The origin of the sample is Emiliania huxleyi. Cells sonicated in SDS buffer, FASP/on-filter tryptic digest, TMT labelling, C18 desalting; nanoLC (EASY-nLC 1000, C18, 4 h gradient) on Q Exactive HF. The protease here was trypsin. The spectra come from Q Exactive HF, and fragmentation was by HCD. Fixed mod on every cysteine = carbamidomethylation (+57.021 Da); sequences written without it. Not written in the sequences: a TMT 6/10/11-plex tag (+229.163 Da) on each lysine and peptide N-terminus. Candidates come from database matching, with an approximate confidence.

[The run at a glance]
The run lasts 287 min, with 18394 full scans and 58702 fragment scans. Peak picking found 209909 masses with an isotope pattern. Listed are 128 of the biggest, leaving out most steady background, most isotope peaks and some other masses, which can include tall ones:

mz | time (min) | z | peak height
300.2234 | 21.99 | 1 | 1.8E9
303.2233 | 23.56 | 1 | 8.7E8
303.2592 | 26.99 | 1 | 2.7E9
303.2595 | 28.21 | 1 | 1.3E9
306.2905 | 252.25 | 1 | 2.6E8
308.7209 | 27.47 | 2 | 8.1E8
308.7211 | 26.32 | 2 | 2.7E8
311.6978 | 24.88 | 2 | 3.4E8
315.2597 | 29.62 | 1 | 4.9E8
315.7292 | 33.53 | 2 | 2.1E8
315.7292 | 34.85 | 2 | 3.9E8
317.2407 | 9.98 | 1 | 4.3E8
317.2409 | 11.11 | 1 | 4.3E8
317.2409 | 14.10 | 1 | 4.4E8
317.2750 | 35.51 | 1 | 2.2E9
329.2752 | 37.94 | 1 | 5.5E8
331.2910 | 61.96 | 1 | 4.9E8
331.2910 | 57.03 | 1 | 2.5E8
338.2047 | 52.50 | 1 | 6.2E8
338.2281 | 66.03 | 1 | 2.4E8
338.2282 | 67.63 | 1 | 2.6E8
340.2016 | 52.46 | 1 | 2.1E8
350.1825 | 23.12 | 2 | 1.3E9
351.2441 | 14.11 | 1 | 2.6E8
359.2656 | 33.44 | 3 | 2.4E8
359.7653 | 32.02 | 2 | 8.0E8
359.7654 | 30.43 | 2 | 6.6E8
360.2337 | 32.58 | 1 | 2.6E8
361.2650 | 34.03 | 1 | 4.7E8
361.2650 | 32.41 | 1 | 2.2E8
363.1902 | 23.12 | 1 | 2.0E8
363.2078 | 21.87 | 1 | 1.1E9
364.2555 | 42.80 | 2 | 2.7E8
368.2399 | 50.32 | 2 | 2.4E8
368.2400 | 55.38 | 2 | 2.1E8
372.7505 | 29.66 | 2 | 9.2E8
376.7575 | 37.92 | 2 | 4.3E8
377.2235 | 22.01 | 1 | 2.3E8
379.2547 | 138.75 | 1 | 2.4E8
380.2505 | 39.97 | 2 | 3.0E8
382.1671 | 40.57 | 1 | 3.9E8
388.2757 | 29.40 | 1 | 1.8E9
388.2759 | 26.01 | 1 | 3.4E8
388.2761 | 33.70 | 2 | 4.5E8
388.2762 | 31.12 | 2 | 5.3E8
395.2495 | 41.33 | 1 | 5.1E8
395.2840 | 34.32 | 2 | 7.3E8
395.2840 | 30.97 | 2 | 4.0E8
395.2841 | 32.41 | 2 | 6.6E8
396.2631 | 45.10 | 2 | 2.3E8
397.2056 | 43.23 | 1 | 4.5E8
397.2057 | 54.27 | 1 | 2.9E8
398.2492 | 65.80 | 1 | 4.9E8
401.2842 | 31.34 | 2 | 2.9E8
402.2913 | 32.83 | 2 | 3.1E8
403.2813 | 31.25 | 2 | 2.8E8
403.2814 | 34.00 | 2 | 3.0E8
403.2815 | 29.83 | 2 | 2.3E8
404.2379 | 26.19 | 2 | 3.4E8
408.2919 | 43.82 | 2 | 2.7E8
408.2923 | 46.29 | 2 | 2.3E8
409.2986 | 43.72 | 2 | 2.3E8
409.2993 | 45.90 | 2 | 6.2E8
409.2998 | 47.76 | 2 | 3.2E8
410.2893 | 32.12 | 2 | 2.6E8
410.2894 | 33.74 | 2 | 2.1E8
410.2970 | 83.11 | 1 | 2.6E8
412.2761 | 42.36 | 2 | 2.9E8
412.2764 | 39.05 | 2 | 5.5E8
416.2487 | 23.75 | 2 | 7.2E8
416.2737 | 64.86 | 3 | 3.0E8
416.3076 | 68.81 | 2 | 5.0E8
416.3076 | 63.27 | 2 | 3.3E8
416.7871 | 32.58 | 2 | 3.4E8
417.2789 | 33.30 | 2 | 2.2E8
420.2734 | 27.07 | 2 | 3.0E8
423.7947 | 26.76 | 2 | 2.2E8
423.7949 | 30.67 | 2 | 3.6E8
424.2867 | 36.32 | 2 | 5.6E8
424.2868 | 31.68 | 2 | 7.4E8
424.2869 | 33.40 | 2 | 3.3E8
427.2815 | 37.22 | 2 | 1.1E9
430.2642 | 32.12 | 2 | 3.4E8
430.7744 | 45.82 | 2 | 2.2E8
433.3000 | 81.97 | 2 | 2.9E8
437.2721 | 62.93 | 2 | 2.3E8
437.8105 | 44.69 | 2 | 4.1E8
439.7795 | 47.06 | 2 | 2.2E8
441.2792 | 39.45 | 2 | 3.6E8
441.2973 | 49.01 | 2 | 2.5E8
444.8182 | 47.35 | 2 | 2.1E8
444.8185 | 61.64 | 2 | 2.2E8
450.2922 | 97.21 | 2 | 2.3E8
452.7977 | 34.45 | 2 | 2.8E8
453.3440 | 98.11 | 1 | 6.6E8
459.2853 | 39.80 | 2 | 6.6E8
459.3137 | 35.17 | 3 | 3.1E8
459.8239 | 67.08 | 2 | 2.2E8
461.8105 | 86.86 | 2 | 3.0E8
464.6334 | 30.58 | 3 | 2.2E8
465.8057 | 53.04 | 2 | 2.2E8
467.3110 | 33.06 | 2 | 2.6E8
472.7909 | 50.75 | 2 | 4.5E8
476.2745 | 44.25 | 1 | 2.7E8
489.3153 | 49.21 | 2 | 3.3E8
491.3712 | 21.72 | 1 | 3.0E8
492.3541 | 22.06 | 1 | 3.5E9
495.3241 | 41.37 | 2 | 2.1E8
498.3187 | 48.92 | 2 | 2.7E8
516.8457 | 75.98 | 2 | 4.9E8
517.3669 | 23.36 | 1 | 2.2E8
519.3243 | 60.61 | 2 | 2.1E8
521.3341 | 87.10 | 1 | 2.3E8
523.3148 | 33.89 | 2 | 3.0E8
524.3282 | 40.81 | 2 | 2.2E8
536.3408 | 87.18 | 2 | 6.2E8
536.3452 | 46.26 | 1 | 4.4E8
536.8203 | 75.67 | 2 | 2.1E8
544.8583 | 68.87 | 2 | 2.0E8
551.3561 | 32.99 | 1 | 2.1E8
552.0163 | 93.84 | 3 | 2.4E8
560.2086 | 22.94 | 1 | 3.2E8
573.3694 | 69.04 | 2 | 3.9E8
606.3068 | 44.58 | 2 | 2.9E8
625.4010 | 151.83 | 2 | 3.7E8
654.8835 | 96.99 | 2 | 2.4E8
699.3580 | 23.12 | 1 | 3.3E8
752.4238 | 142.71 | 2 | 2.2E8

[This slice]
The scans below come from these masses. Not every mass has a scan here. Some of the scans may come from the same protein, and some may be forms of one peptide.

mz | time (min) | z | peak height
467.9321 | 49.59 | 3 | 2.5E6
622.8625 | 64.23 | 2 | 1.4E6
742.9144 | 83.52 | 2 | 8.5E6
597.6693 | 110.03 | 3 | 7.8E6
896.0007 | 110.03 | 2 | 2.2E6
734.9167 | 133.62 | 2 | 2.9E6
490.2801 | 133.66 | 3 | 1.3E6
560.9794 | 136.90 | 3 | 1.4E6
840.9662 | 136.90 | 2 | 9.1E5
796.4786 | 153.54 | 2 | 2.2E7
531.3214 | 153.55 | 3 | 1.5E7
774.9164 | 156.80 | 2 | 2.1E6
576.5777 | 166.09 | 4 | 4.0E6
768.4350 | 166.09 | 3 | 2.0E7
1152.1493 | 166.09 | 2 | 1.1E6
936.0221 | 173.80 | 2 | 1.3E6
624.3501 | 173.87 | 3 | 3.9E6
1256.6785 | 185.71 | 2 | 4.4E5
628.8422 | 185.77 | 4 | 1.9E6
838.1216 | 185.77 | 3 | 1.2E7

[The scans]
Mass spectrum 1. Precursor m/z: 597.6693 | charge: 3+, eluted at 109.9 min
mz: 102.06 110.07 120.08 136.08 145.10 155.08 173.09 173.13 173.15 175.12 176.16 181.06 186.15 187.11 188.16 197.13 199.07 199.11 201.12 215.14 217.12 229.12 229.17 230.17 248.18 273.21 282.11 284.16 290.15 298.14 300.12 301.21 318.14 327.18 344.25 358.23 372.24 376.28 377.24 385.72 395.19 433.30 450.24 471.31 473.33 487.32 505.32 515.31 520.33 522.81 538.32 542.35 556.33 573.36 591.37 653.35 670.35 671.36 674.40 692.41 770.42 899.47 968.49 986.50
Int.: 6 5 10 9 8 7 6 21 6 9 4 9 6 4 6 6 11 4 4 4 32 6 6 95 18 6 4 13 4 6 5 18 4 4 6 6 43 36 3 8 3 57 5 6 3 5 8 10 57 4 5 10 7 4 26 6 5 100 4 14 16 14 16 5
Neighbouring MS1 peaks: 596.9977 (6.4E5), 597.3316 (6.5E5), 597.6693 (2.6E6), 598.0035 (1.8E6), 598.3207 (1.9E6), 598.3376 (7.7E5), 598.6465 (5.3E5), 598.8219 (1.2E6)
Peptide call: AAPSDVESLTASGK
Certainty: confident, 99%
Other contenders: -
Source protein: 3'-phosphoadenosine 5'-phosphosulfate reductase (PAPR, R1F9I6)
Identified fragments: b5 = 671.36 | whole tag = 230.17 | y2 = 433.30 | y3 = 520.33 | b2 = 372.24 | y1 = 376.28 | y4 = 591.37 | int SL-CO = 173.13 | b1 = 301.21 | b8-H2O = 968.49 | b6 = 770.42 | y5 = 692.41 | b7 = 899.47 | int TA-CO = 145.10 | int TA-H2O = 155.08 | b4 = 556.33 | int VE = 229.12 | int LT-H2O = 197.13 | a1 = 273.21 | imm(E) = 102.06 | int TA = 173.09 | a2 = 344.25 | b5-H2O = 653.35 | b8 = 986.50 | b4-H2O = 538.32 | int PSD = 300.12 | int LT = 215.14 | int PSD-H2O = 282.11 | int SL = 201.12 | y4-H2O = 573.36 | y5-H2O = 674.40

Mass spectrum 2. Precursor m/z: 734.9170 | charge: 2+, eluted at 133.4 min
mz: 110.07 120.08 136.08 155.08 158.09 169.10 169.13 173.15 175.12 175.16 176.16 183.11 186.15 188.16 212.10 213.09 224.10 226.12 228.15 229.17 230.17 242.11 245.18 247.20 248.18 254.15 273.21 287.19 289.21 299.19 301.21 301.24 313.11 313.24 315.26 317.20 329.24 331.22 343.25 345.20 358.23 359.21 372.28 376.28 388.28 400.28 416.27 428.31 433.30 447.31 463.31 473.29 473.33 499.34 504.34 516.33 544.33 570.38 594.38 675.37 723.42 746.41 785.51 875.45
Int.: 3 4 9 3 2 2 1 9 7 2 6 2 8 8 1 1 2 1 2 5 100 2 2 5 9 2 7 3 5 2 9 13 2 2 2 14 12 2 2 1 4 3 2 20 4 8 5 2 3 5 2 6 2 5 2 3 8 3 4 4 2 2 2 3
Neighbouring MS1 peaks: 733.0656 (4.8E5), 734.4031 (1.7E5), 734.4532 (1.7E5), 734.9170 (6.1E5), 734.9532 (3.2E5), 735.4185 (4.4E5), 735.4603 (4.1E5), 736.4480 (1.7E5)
Peptide call: SVGAMAEFAK
Certainty: confident, 99%
Other contenders: -
Source protein: 3'-phosphoadenosine 5'-phosphosulfate reductase (PAPR, R1F9I6)
Identified fragments: whole tag = 230.17 | y1 = 376.28 | b1 = 317.20 | b4 = 544.33 | b3 = 473.29 | b2 = 416.27 | y2 = 447.31 | a1 = 289.21 | imm(F) = 120.08 | y3 = 594.38 | a2 = 388.28 | b5 = 675.37 | b7 = 875.45 | a4 = 516.33 | b6 = 746.41 | y4 = 723.42

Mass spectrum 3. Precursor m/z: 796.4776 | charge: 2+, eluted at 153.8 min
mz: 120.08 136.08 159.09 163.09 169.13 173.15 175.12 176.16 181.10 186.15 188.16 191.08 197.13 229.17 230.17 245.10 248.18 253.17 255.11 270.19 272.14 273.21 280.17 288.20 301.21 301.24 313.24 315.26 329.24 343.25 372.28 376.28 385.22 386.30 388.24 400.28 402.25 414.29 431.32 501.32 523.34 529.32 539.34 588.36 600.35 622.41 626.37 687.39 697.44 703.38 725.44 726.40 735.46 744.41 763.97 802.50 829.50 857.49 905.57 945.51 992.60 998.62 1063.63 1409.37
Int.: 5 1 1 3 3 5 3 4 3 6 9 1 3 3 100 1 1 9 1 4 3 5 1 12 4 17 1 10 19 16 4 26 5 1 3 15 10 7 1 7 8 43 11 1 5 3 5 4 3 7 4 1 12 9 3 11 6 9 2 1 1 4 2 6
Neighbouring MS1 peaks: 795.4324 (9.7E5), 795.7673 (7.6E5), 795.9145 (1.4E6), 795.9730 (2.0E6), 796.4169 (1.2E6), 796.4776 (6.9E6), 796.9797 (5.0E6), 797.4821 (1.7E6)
Peptide call: LADASGLPVYK
Certainty: confident, 99%
Other contenders: -
Source protein: 3'-phosphoadenosine 5'-phosphosulfate reductase (PAPR, R1F9I6)
Identified fragments: whole tag = 230.17 | b3 = 529.32 | y1 = 376.28 | b1 = 343.25 | y4 = 735.46 | y2 = 539.34 | a1 = 315.26 | b7 = 857.49 | b6 = 744.41 | a3 = 501.32 | b2 = 414.29 | a7 = 829.50 | b4 = 600.35 | b5 = 687.39 | y8 = 1063.63 | y6 = 905.57 | imm(Y) = 136.08 | a2 = 386.30 | y7 = 992.60 | b6-H2O = 726.40

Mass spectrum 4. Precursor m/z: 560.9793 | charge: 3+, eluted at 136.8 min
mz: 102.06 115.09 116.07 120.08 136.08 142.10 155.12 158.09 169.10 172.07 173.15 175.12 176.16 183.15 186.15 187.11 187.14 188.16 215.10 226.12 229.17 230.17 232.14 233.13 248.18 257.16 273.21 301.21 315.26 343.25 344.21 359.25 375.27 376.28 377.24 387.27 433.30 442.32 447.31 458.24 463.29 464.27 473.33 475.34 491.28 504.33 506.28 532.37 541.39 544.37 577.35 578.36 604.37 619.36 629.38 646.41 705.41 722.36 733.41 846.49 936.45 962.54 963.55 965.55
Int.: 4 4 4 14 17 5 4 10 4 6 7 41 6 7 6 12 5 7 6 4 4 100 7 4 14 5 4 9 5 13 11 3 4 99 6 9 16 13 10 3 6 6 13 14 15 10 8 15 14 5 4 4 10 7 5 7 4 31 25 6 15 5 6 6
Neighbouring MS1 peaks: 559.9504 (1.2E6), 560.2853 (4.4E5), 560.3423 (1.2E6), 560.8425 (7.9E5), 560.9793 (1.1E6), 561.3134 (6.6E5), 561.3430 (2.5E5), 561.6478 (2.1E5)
Peptide call: FETDVDVNGVK
Certainty: confident, 99%
Other contenders: -
Source protein: Eukaryotic translation initiation factor 3 subunit G (EMIHUDRAFT_442993, R1CZF6)
Identified fragments: whole tag = 230.17 | y1 = 376.28 | b4 = 722.36 | y3 = 532.37 | b6 = 936.45 | imm(F) = 120.08 | y2 = 475.34 | b2 = 506.28 | y4 = 646.41 | b1 = 377.24 | y4-NH3 = 629.38 | imm(E) = 102.06 | y1-NH3 = 359.25
Apparently also in the isolation window: NFIEIVR [z=2] - y1 = 175.12 | y3 = 387.27 | b2 = 491.28 | b3 = 604.37 | b4 = 733.41 | b5 = 846.49

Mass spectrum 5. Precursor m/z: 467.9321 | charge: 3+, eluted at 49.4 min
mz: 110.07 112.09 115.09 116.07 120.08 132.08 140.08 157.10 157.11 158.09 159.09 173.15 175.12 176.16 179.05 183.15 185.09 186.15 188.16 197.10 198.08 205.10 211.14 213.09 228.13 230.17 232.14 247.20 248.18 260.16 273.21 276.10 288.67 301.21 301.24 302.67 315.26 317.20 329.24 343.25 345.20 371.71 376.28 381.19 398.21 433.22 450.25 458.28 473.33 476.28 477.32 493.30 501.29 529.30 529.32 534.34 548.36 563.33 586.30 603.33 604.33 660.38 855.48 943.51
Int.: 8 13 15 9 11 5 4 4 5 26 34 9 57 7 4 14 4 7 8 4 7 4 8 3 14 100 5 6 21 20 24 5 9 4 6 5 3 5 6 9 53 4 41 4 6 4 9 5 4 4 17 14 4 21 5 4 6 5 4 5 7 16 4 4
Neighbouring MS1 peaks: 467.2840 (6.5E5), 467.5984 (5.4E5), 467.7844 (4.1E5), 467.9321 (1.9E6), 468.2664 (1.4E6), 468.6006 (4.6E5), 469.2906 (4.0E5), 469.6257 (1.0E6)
Peptide call: DPSGRPLFGAR
Certainty: probable, 90%
Other contenders: -
Source protein: Eukaryotic translation initiation factor 3 subunit G (EMIHUDRAFT_442993, R1CZF6)
Identified fragments: whole tag = 230.17 | y1 = 175.12 | b1 = 345.20 | y1-NH3 = 158.09 | y10++ = 529.30 | y6 = 660.38 | imm(R-NH3) = 112.09 | imm(F) = 120.08 | y4 = 450.25 | int PSGR = 398.21 | y1-H2O = 157.11 | a1 = 317.20 | y5 = 563.33 | a3 = 501.29 | y4-NH3 = 433.22 | b4 = 586.30 | y9-NH3 = 943.51 | b5++ = 371.71

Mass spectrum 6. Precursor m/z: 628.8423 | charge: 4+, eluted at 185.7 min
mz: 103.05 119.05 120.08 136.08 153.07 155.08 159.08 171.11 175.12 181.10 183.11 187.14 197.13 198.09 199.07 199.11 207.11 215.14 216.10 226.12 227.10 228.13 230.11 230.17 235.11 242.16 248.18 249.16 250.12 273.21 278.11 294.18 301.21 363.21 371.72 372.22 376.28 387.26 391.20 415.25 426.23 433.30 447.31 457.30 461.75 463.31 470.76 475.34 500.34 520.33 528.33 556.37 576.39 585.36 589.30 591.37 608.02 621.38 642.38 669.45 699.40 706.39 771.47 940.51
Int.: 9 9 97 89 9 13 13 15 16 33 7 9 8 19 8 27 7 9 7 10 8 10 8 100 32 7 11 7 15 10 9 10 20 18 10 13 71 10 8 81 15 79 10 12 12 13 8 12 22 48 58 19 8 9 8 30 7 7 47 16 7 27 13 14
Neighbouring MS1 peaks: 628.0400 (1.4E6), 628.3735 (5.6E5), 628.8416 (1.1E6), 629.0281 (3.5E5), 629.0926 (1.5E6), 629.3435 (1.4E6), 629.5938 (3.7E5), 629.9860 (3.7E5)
Peptide call: ANLNTQSFPTINYIDASGK
Certainty: confident, 99%
Other contenders: -
Source protein: 3'-phosphoadenosine 5'-phosphosulfate reductase (PAPR, R1F9I6)
Identified fragments: whole tag = 230.17 | imm(F) = 120.08 | imm(Y) = 136.08 | b2 = 415.25 | y2 = 433.30 | y1 = 376.28 | b3 = 528.33 | y3 = 520.33 | b4 = 642.38 | int PT-H2O = 181.10 | int SF = 235.11 | y4 = 591.37 | int PT = 199.11 | y5 = 706.39 | a3 = 500.34 | b1 = 301.21 | int NT-H2O = 198.09 | int PT-CO = 171.11 | int NY-CO = 250.12 | int PTIN = 426.23 | b7-H2O = 940.51 | int AS = 159.08 | int NL = 228.13 | a1 = 273.21 | a2 = 387.26 | int TI = 215.14 | int TI-CO = 187.14 | int NY = 278.11 | int TI-H2O = 197.13 | int TQ = 230.11 | int INY = 391.20 | int PTINY = 589.30 | int NT = 216.10 | int SF-CO = 207.11

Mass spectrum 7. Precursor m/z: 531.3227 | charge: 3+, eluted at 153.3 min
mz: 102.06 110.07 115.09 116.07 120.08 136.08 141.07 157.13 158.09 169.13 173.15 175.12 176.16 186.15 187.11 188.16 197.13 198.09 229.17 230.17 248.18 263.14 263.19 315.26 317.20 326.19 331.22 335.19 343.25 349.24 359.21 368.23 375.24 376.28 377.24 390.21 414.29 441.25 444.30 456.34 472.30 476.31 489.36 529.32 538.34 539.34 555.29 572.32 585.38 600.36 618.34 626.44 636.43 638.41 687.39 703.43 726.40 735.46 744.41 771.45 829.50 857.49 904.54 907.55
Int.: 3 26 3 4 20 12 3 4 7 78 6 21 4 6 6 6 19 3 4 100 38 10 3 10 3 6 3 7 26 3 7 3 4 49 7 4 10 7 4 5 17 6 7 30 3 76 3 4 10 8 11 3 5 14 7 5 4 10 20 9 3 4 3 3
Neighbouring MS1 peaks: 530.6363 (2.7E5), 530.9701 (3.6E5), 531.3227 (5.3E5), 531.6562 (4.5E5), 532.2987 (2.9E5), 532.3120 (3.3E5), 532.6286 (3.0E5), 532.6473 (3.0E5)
The same neutral mass as scan 3, at another charge. Recurring here: that scan's b3, b4, b5, b6, b7, y1, y2 and y4.
Peptide call: LADASGLPVYK
Certainty: confident, 99%
Other contenders: -
Source protein: 3'-phosphoadenosine 5'-phosphosulfate reductase (PAPR, R1F9I6)
Identified fragments: whole tag = 230.17 | y2 = 539.34 | y1 = 376.28 | b3 = 529.32 | b1 = 343.25 | b6 = 744.41 | y3 = 638.41 | imm(Y) = 136.08 | y4 = 735.46 | a1 = 315.26 | b2 = 414.29 | b4 = 600.36 | b5 = 687.39 | b6-H2O = 726.40 | b7 = 857.49 | a7 = 829.50 | y4++ = 368.23

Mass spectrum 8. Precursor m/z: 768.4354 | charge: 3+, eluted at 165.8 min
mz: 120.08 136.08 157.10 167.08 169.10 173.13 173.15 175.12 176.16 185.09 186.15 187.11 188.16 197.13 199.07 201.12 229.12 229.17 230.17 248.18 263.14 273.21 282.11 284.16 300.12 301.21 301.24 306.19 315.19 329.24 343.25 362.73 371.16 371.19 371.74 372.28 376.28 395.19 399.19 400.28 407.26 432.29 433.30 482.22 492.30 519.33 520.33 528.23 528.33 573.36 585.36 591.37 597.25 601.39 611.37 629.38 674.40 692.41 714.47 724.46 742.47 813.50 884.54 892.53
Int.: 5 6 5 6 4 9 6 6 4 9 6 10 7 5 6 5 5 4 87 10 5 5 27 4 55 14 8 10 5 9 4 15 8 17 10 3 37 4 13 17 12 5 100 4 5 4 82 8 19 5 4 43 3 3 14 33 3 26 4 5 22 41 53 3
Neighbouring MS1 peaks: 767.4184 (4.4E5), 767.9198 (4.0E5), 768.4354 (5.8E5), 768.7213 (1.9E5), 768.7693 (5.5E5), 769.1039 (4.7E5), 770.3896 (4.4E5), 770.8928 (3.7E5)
Against scan 1, this peptide measures about 512.30 Da heavier. The peaks in common include that scan's b1, y1, y2, y3, y4 and y5. Moved by the same mass: that scan's b2 to 884.54 (b7 here).
Peptide call: AVQTLAAPSDVESLTASGK
Certainty: confident, 99%
Other contenders: -
Source protein: 3'-phosphoadenosine 5'-phosphosulfate reductase (PAPR, R1F9I6)
Identified fragments: y2 = 433.30 | whole tag = 230.17 | y3 = 520.33 | int PSD = 300.12 | b7 = 884.54 | y4 = 591.37 | b6 = 813.50 | y1 = 376.28 | b4 = 629.38 | int PSD-H2O = 282.11 | y5 = 692.41 | b5 = 742.47 | b3 = 528.33 | b2 = 400.28 | b4-H2O = 611.37 | b1 = 301.21 | int PSDV = 399.19 | int SL-CO = 173.13 | int PS = 185.09 | int APSD = 371.16 | int PSDVE = 528.23 | int PS-H2O = 167.08 | a1 = 273.21 | b5-H2O = 724.46 | int PS-CO = 157.10 | int SL = 201.12 | int VE = 229.12 | y4-H2O = 573.36 | int AP = 169.10 | a5 = 714.47 | a2 = 372.28 | a4 = 601.39 | y5-H2O = 674.40 | y7 = 892.53

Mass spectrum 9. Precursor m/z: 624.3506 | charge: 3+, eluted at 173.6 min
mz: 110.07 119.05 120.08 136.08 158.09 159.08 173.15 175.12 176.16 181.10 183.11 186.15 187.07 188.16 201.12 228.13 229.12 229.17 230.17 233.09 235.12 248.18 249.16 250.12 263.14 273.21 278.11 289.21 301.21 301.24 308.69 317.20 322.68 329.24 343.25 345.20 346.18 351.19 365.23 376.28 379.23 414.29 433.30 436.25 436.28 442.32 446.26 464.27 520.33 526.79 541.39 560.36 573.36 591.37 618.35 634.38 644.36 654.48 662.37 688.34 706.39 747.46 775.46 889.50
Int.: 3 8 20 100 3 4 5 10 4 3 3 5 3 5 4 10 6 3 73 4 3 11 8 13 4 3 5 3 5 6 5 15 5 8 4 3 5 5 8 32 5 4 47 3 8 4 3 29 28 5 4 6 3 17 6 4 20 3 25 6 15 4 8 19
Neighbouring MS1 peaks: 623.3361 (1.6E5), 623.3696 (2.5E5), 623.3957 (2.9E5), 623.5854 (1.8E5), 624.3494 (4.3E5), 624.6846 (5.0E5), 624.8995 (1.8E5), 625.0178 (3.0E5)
Against scan 6, this peptide measures about 641.31 Da lighter. Shared peaks include scan 6's y1, y2, y3, y4 and y5.
Peptide call: SFPTINYIDASGK
Certainty: confident, 99%
Other contenders: -
Source protein: 3'-phosphoadenosine 5'-phosphosulfate reductase (PAPR, R1F9I6)
Identified fragments: imm(Y) = 136.08 | whole tag = 230.17 | y2 = 433.30 | y1 = 376.28 | b2 = 464.27 | y3 = 520.33 | b4 = 662.37 | b4-H2O = 644.36 | imm(F) = 120.08 | b6 = 889.50 | y4 = 591.37 | y5 = 706.39 | b1 = 317.20 | int NY-CO = 250.12 | int IN = 228.13 | b5 = 775.46 | a2 = 436.28 | parent-H2O+++ = 618.35 | int ID = 229.12 | int FPT = 346.18 | int NY = 278.11 | int AS = 159.08 | int ID-CO = 201.12 | a4 = 634.38 | a5 = 747.46 | b2-H2O = 446.26 | a1 = 289.21 | int DA = 187.07 | y4-H2O = 573.36

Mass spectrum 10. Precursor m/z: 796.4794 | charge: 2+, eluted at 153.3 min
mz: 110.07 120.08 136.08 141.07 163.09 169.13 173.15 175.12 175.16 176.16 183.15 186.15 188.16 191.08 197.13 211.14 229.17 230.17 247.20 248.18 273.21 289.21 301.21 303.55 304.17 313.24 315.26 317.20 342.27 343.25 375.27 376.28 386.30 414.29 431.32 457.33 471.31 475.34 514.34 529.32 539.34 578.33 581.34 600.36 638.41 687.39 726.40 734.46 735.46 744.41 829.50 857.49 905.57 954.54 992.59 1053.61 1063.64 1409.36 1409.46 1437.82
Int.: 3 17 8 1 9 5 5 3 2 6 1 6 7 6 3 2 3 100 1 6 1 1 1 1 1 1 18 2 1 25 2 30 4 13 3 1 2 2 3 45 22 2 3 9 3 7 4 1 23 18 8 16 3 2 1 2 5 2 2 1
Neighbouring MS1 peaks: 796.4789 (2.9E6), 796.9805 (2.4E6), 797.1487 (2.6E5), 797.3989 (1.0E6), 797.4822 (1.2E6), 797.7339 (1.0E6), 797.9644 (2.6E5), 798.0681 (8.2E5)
The same neutral mass as scan 7, in a different charge state and at about the same time. The peaks in common include scan 7's b4, b5, b6, b7, y1, y2, y3 and y4.
Peptide call: LADASGLPVYK
Certainty: confident, 99%
Other contenders: -
Source protein: 3'-phosphoadenosine 5'-phosphosulfate reductase (PAPR, R1F9I6)
Identified fragments: whole tag = 230.17 | b3 = 529.32 | y1 = 376.28 | b1 = 343.25 | y4 = 735.46 | y2 = 539.34 | b6 = 744.41 | a1 = 315.26 | b7 = 857.49 | b2 = 414.29 | b4 = 600.36 | imm(Y) = 136.08 | a7 = 829.50 | b5 = 687.39 | int PV-CO = 169.13 | y8 = 1063.64 | a2 = 386.30 | b6-H2O = 726.40 | int PV = 197.13 | y6 = 905.57 | y3 = 638.41 | int LP = 211.14 | b9 = 1053.61 | b8 = 954.54 | y7 = 992.59 | int LP-CO = 183.15

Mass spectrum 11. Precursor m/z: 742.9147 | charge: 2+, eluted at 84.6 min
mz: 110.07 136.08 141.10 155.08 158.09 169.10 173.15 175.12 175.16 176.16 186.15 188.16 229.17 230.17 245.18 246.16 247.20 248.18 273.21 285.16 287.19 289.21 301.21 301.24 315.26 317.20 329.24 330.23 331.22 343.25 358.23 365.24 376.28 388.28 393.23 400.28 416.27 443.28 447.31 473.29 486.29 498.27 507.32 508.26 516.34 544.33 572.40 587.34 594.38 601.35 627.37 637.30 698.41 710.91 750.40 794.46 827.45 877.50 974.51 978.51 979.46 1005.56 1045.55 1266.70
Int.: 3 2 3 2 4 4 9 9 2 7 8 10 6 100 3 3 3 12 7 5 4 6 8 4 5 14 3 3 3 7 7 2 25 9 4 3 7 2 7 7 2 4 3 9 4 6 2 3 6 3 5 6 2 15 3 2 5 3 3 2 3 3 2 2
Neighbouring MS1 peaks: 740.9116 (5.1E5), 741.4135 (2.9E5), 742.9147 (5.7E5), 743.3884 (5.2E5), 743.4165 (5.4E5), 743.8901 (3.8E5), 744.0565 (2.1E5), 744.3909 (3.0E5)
Compared with scan 2, this peptide measures about 16.00 Da heavier. Recurring here: scan 2's b1, b2, b3, b4, y1, y2 and y3.
Peptide call: SVGAM(ox)AEFAK
Certainty: confident, 99%
Other contenders: -
Source protein: 3'-phosphoadenosine 5'-phosphosulfate reductase (PAPR, R1F9I6)
Identified fragments: whole tag = 230.17 | y1 = 376.28 | parent-CH4SO++ = 710.91 | b1 = 317.20 | a2 = 388.28 | b3 = 473.29 | b2 = 416.27 | y2 = 447.31 | a1 = 289.21 | y3 = 594.38 | b4 = 544.33 | b5-CH4SO = 627.37 | b7-CH4SO = 827.45 | a4 = 516.34 | b8-CH4SO = 974.51 | y6-CH4SO = 877.50 | y8-CH4SO = 1005.56 | y5 = 794.46 | b6-CH4SO = 698.41 | b9-CH4SO = 1045.55
Apparently also in the isolation window: YDEVGGEMK [z=2] - y2 = 507.32 | b2 = 508.26 | b3 = 637.30 | y5 = 750.40 | y7 = 978.51 | b7 = 979.46

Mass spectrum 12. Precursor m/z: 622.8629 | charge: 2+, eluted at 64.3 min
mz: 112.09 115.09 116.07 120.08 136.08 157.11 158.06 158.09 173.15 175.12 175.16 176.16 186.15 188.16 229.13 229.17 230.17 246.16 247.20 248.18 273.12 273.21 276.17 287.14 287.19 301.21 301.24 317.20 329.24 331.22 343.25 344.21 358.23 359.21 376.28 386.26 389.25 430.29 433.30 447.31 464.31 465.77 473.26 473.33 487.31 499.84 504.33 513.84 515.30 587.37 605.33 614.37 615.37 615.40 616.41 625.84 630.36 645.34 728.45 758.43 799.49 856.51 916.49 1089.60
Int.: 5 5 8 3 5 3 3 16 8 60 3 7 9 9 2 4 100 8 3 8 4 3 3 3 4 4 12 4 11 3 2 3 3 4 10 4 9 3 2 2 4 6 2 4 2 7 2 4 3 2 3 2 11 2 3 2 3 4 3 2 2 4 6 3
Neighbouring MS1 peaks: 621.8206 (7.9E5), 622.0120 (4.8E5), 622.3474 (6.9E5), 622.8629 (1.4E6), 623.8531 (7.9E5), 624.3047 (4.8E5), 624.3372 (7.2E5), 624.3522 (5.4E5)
Peptide call: VTGQLAGVDR
Certainty: confident, 99%
Other contenders: -
Source protein: Glutaredoxin domain-containing protein (EMIHUDRAFT_46720, R1BRG6)
Identified fragments: whole tag = 230.17 | y1 = 175.12 | y1-NH3 = 158.09 | a1 = 301.24 | b1 = 329.24 | b4 = 615.37 | y9 = 916.49 | imm(R-NH3) = 112.09 | b7 = 856.51 | y2-NH3 = 273.12 | b2 = 430.29 | y6 = 630.36 | y1-H2O = 157.11 | int TGQ = 287.14 | b5 = 728.45 | b3 = 487.31 | b6 = 799.49 | a4 = 587.37

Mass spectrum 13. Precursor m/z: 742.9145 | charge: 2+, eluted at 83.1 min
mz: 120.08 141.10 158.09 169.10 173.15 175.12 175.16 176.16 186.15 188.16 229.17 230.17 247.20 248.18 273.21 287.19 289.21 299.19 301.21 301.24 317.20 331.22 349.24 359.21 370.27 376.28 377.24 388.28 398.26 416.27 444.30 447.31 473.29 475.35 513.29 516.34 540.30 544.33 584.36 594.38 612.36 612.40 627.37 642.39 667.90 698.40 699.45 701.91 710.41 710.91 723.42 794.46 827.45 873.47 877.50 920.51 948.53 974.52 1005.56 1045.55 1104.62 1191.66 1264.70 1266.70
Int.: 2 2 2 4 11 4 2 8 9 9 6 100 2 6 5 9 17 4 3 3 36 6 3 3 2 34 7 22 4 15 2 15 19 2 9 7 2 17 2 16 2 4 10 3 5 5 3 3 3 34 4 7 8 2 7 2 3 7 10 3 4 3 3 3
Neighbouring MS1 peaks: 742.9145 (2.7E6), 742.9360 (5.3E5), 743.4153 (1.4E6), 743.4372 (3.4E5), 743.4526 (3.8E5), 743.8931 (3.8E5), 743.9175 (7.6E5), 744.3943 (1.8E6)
The same precursor as scan 11. The peaks in common include scan 11's b1, b2, b3, b4, y1, y2, y3 and y5.
Peptide call: SVGAM(ox)AEFAK
Certainty: confident, 99%
Other contenders: -
Source protein: 3'-phosphoadenosine 5'-phosphosulfate reductase (PAPR, R1F9I6)
Identified fragments: whole tag = 230.17 | b1 = 317.20 | y1 = 376.28 | parent-CH4SO++ = 710.91 | a2 = 388.28 | b3 = 473.29 | a1 = 289.21 | b4 = 544.33 | y3 = 594.38 | y2 = 447.31 | b2 = 416.27 | b5-CH4SO = 627.37 | y8-CH4SO = 1005.56 | b7-CH4SO = 827.45 | y6-CH4SO = 877.50 | b8-CH4SO = 974.52 | a4 = 516.34 | y5 = 794.46 | b6-CH4SO = 698.40 | y4 = 723.42 | b2-H2O = 398.26 | y9-CH4SO = 1104.62 | b9-CH4SO = 1045.55 | y7-CH4SO = 948.53 | imm(F) = 120.08

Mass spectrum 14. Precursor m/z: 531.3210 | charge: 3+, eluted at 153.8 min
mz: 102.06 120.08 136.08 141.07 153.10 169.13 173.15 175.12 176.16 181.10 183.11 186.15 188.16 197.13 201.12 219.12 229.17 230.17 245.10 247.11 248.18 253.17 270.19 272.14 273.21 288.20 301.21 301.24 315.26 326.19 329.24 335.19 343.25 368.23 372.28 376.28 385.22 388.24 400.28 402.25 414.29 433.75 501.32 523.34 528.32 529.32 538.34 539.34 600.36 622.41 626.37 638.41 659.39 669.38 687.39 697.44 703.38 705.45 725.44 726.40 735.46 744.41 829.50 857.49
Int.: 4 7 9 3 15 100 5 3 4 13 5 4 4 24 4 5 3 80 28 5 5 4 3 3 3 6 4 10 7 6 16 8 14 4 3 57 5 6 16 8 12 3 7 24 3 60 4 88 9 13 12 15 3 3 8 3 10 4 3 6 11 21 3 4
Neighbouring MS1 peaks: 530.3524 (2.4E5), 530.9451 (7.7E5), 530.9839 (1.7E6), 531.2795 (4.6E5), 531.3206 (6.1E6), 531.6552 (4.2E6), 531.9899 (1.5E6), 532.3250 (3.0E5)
Same neutral mass as scan 3, in a different charge state and at about the same time. Recurring here: scan 3's b3, b4, b5, b6, b7, y1, y2 and y4.
Peptide call: LADASGLPVYK
Certainty: confident, 99%
Other contenders: -
Source protein: 3'-phosphoadenosine 5'-phosphosulfate reductase (PAPR, R1F9I6)
Identified fragments: y2 = 539.34 | whole tag = 230.17 | b3 = 529.32 | y1 = 376.28 | b6 = 744.41 | y3 = 638.41 | b1 = 343.25 | b2 = 414.29 | y4 = 735.46 | imm(Y) = 136.08 | b4 = 600.36 | b5 = 687.39 | a1 = 315.26 | a3 = 501.32 | b6-H2O = 726.40 | y4++ = 368.23 | b7 = 857.49 | a5 = 659.39 | b5-H2O = 669.38 | a7 = 829.50

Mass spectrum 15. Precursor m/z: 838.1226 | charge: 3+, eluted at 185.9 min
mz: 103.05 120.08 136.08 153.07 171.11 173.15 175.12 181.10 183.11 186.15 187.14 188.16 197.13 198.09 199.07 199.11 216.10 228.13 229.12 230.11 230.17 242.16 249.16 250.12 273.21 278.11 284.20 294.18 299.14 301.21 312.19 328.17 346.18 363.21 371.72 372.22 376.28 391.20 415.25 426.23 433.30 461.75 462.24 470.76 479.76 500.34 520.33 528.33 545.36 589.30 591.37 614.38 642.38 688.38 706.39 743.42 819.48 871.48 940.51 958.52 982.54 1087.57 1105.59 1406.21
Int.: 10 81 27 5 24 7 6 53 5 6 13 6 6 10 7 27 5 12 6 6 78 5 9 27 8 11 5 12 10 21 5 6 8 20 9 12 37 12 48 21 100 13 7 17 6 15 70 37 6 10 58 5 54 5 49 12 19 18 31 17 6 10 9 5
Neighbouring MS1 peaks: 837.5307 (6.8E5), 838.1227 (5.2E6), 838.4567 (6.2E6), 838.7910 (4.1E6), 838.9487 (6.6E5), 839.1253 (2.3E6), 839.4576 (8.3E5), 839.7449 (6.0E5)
Same neutral mass as scan 6, at another charge and at about the same time. Shared peaks include scan 6's b2, b3, b4, y1, y2, y3, y4 and y5.
Peptide call: ANLNTQSFPTINYIDASGK
Certainty: confident, 99%
Other contenders: -
Source protein: 3'-phosphoadenosine 5'-phosphosulfate reductase (PAPR, R1F9I6)
Identified fragments: y2 = 433.30 | imm(F) = 120.08 | whole tag = 230.17 | y3 = 520.33 | y4 = 591.37 | b4 = 642.38 | int PT-H2O = 181.10 | y5 = 706.39 | b2 = 415.25 | y1 = 376.28 | b3 = 528.33 | b7-H2O = 940.51 | int PT = 199.11 | int NY-CO = 250.12 | imm(Y) = 136.08 | int PT-CO = 171.11 | int PTIN = 426.23 | b1 = 301.21 | y6 = 819.48 | b6 = 871.48 | b7 = 958.52 | a3 = 500.34 | int INY = 391.20 | int PTI-H2O = 294.18 | b5 = 743.42 | int NL = 228.13 | int NY = 278.11 | b8-H2O = 1087.57 | int NT-H2O = 198.09 | int PTINY = 589.30 | b8 = 1105.59 | a1 = 273.21 | int FPT = 346.18 | y7 = 982.54 | int FPT-H2O = 328.17 | int TQ = 230.11 | int ID = 229.12 | a4 = 614.38 | int NT = 216.10 | int PTI = 312.19 | y5-H2O = 688.38

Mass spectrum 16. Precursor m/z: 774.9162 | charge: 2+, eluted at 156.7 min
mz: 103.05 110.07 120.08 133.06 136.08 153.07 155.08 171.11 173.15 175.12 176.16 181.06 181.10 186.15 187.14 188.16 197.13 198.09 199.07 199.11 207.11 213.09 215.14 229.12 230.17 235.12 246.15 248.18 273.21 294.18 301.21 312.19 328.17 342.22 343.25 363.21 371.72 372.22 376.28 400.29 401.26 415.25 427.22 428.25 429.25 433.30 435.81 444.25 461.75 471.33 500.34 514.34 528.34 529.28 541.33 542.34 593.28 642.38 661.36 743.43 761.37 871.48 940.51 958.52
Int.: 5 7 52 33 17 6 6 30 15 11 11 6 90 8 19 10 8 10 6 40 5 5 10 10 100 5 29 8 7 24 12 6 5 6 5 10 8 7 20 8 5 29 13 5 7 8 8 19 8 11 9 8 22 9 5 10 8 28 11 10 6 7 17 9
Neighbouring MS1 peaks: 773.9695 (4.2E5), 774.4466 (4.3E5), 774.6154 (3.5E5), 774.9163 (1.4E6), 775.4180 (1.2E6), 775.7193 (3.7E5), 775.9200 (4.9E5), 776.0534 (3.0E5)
Against scan 6, the neutral mass is about 963.52 Da lighter. The peaks in common include scan 6's b1, b2, b3 and b4.
Peptide call: ANLNTQSFPTIN
Certainty: confident, 99%
Other contenders: -
Source protein: 3'-phosphoadenosine 5'-phosphosulfate reductase (PAPR, R1F9I6)
Identified fragments: whole tag = 230.17 | imm(F) = 120.08 | y1 = 133.06 | b2 = 415.25 | y2 = 246.15 | b4 = 642.38 | int PTI-H2O = 294.18 | b3 = 528.34 | y4 = 444.25 | b7-H2O = 940.51 | y4-NH3 = 427.22 | b1 = 301.21 | b5 = 743.43 | y2-NH3 = 229.12 | b7 = 958.52 | a3 = 500.34 | b6 = 871.48 | a1 = 273.21 | int PTI = 312.19

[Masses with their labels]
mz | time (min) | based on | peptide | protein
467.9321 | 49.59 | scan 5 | DPSGRPLFGAR | Eukaryotic translation initiation factor 3 subunit G (R1CZF6)
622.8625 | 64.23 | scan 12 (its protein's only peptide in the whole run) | VTGQLAGVDR | Glutaredoxin domain-containing protein (R1BRG6) (rests on one peptide)
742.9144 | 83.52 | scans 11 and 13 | SVGAM(ox)AEFAK | PAPR
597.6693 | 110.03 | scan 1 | AAPSDVESLTASGK | PAPR
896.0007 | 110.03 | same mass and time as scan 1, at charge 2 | AAPSDVESLTASGK | PAPR
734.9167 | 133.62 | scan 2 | SVGAMAEFAK | PAPR
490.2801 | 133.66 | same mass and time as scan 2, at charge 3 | SVGAMAEFAK | PAPR
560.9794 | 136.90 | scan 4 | FETDVDVNGVK | Eukaryotic translation initiation factor 3 subunit G (R1CZF6)
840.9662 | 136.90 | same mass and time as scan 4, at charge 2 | FETDVDVNGVK | Eukaryotic translation initiation factor 3 subunit G (R1CZF6)
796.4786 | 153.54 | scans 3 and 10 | LADASGLPVYK | PAPR
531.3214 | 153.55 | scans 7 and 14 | LADASGLPVYK | PAPR
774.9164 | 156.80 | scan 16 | ANLNTQSFPTIN | PAPR
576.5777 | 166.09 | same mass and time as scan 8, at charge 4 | AVQTLAAPSDVESLTASGK | PAPR
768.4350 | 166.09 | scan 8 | AVQTLAAPSDVESLTASGK | PAPR
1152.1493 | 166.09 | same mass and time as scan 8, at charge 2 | AVQTLAAPSDVESLTASGK | PAPR
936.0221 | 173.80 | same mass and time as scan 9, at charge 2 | SFPTINYIDASGK | PAPR
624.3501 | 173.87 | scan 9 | SFPTINYIDASGK | PAPR
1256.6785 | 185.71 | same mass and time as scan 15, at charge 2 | ANLNTQSFPTINYIDASGK | PAPR
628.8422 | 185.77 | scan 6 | ANLNTQSFPTINYIDASGK | PAPR
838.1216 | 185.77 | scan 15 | ANLNTQSFPTINYIDASGK | PAPR

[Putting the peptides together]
- Scans 1, 2, 3, 6, 7, 8, 9, 10, 11, 13, 14, 15 and 16: 7 peptides of 3'-phosphoadenosine 5'-phosphosulfate reductase (PAPR, R1F9I6). These scans cover residues 336-354, 383-393, 405-423 and 433-442 of its 449 residues.
- Scans 4 and 5: 2 peptides of Eukaryotic translation initiation factor 3 subunit G (EMIHUDRAFT_442993, R1CZF6). These scans cover residues 22-32 and 306-316 of its 345 residues.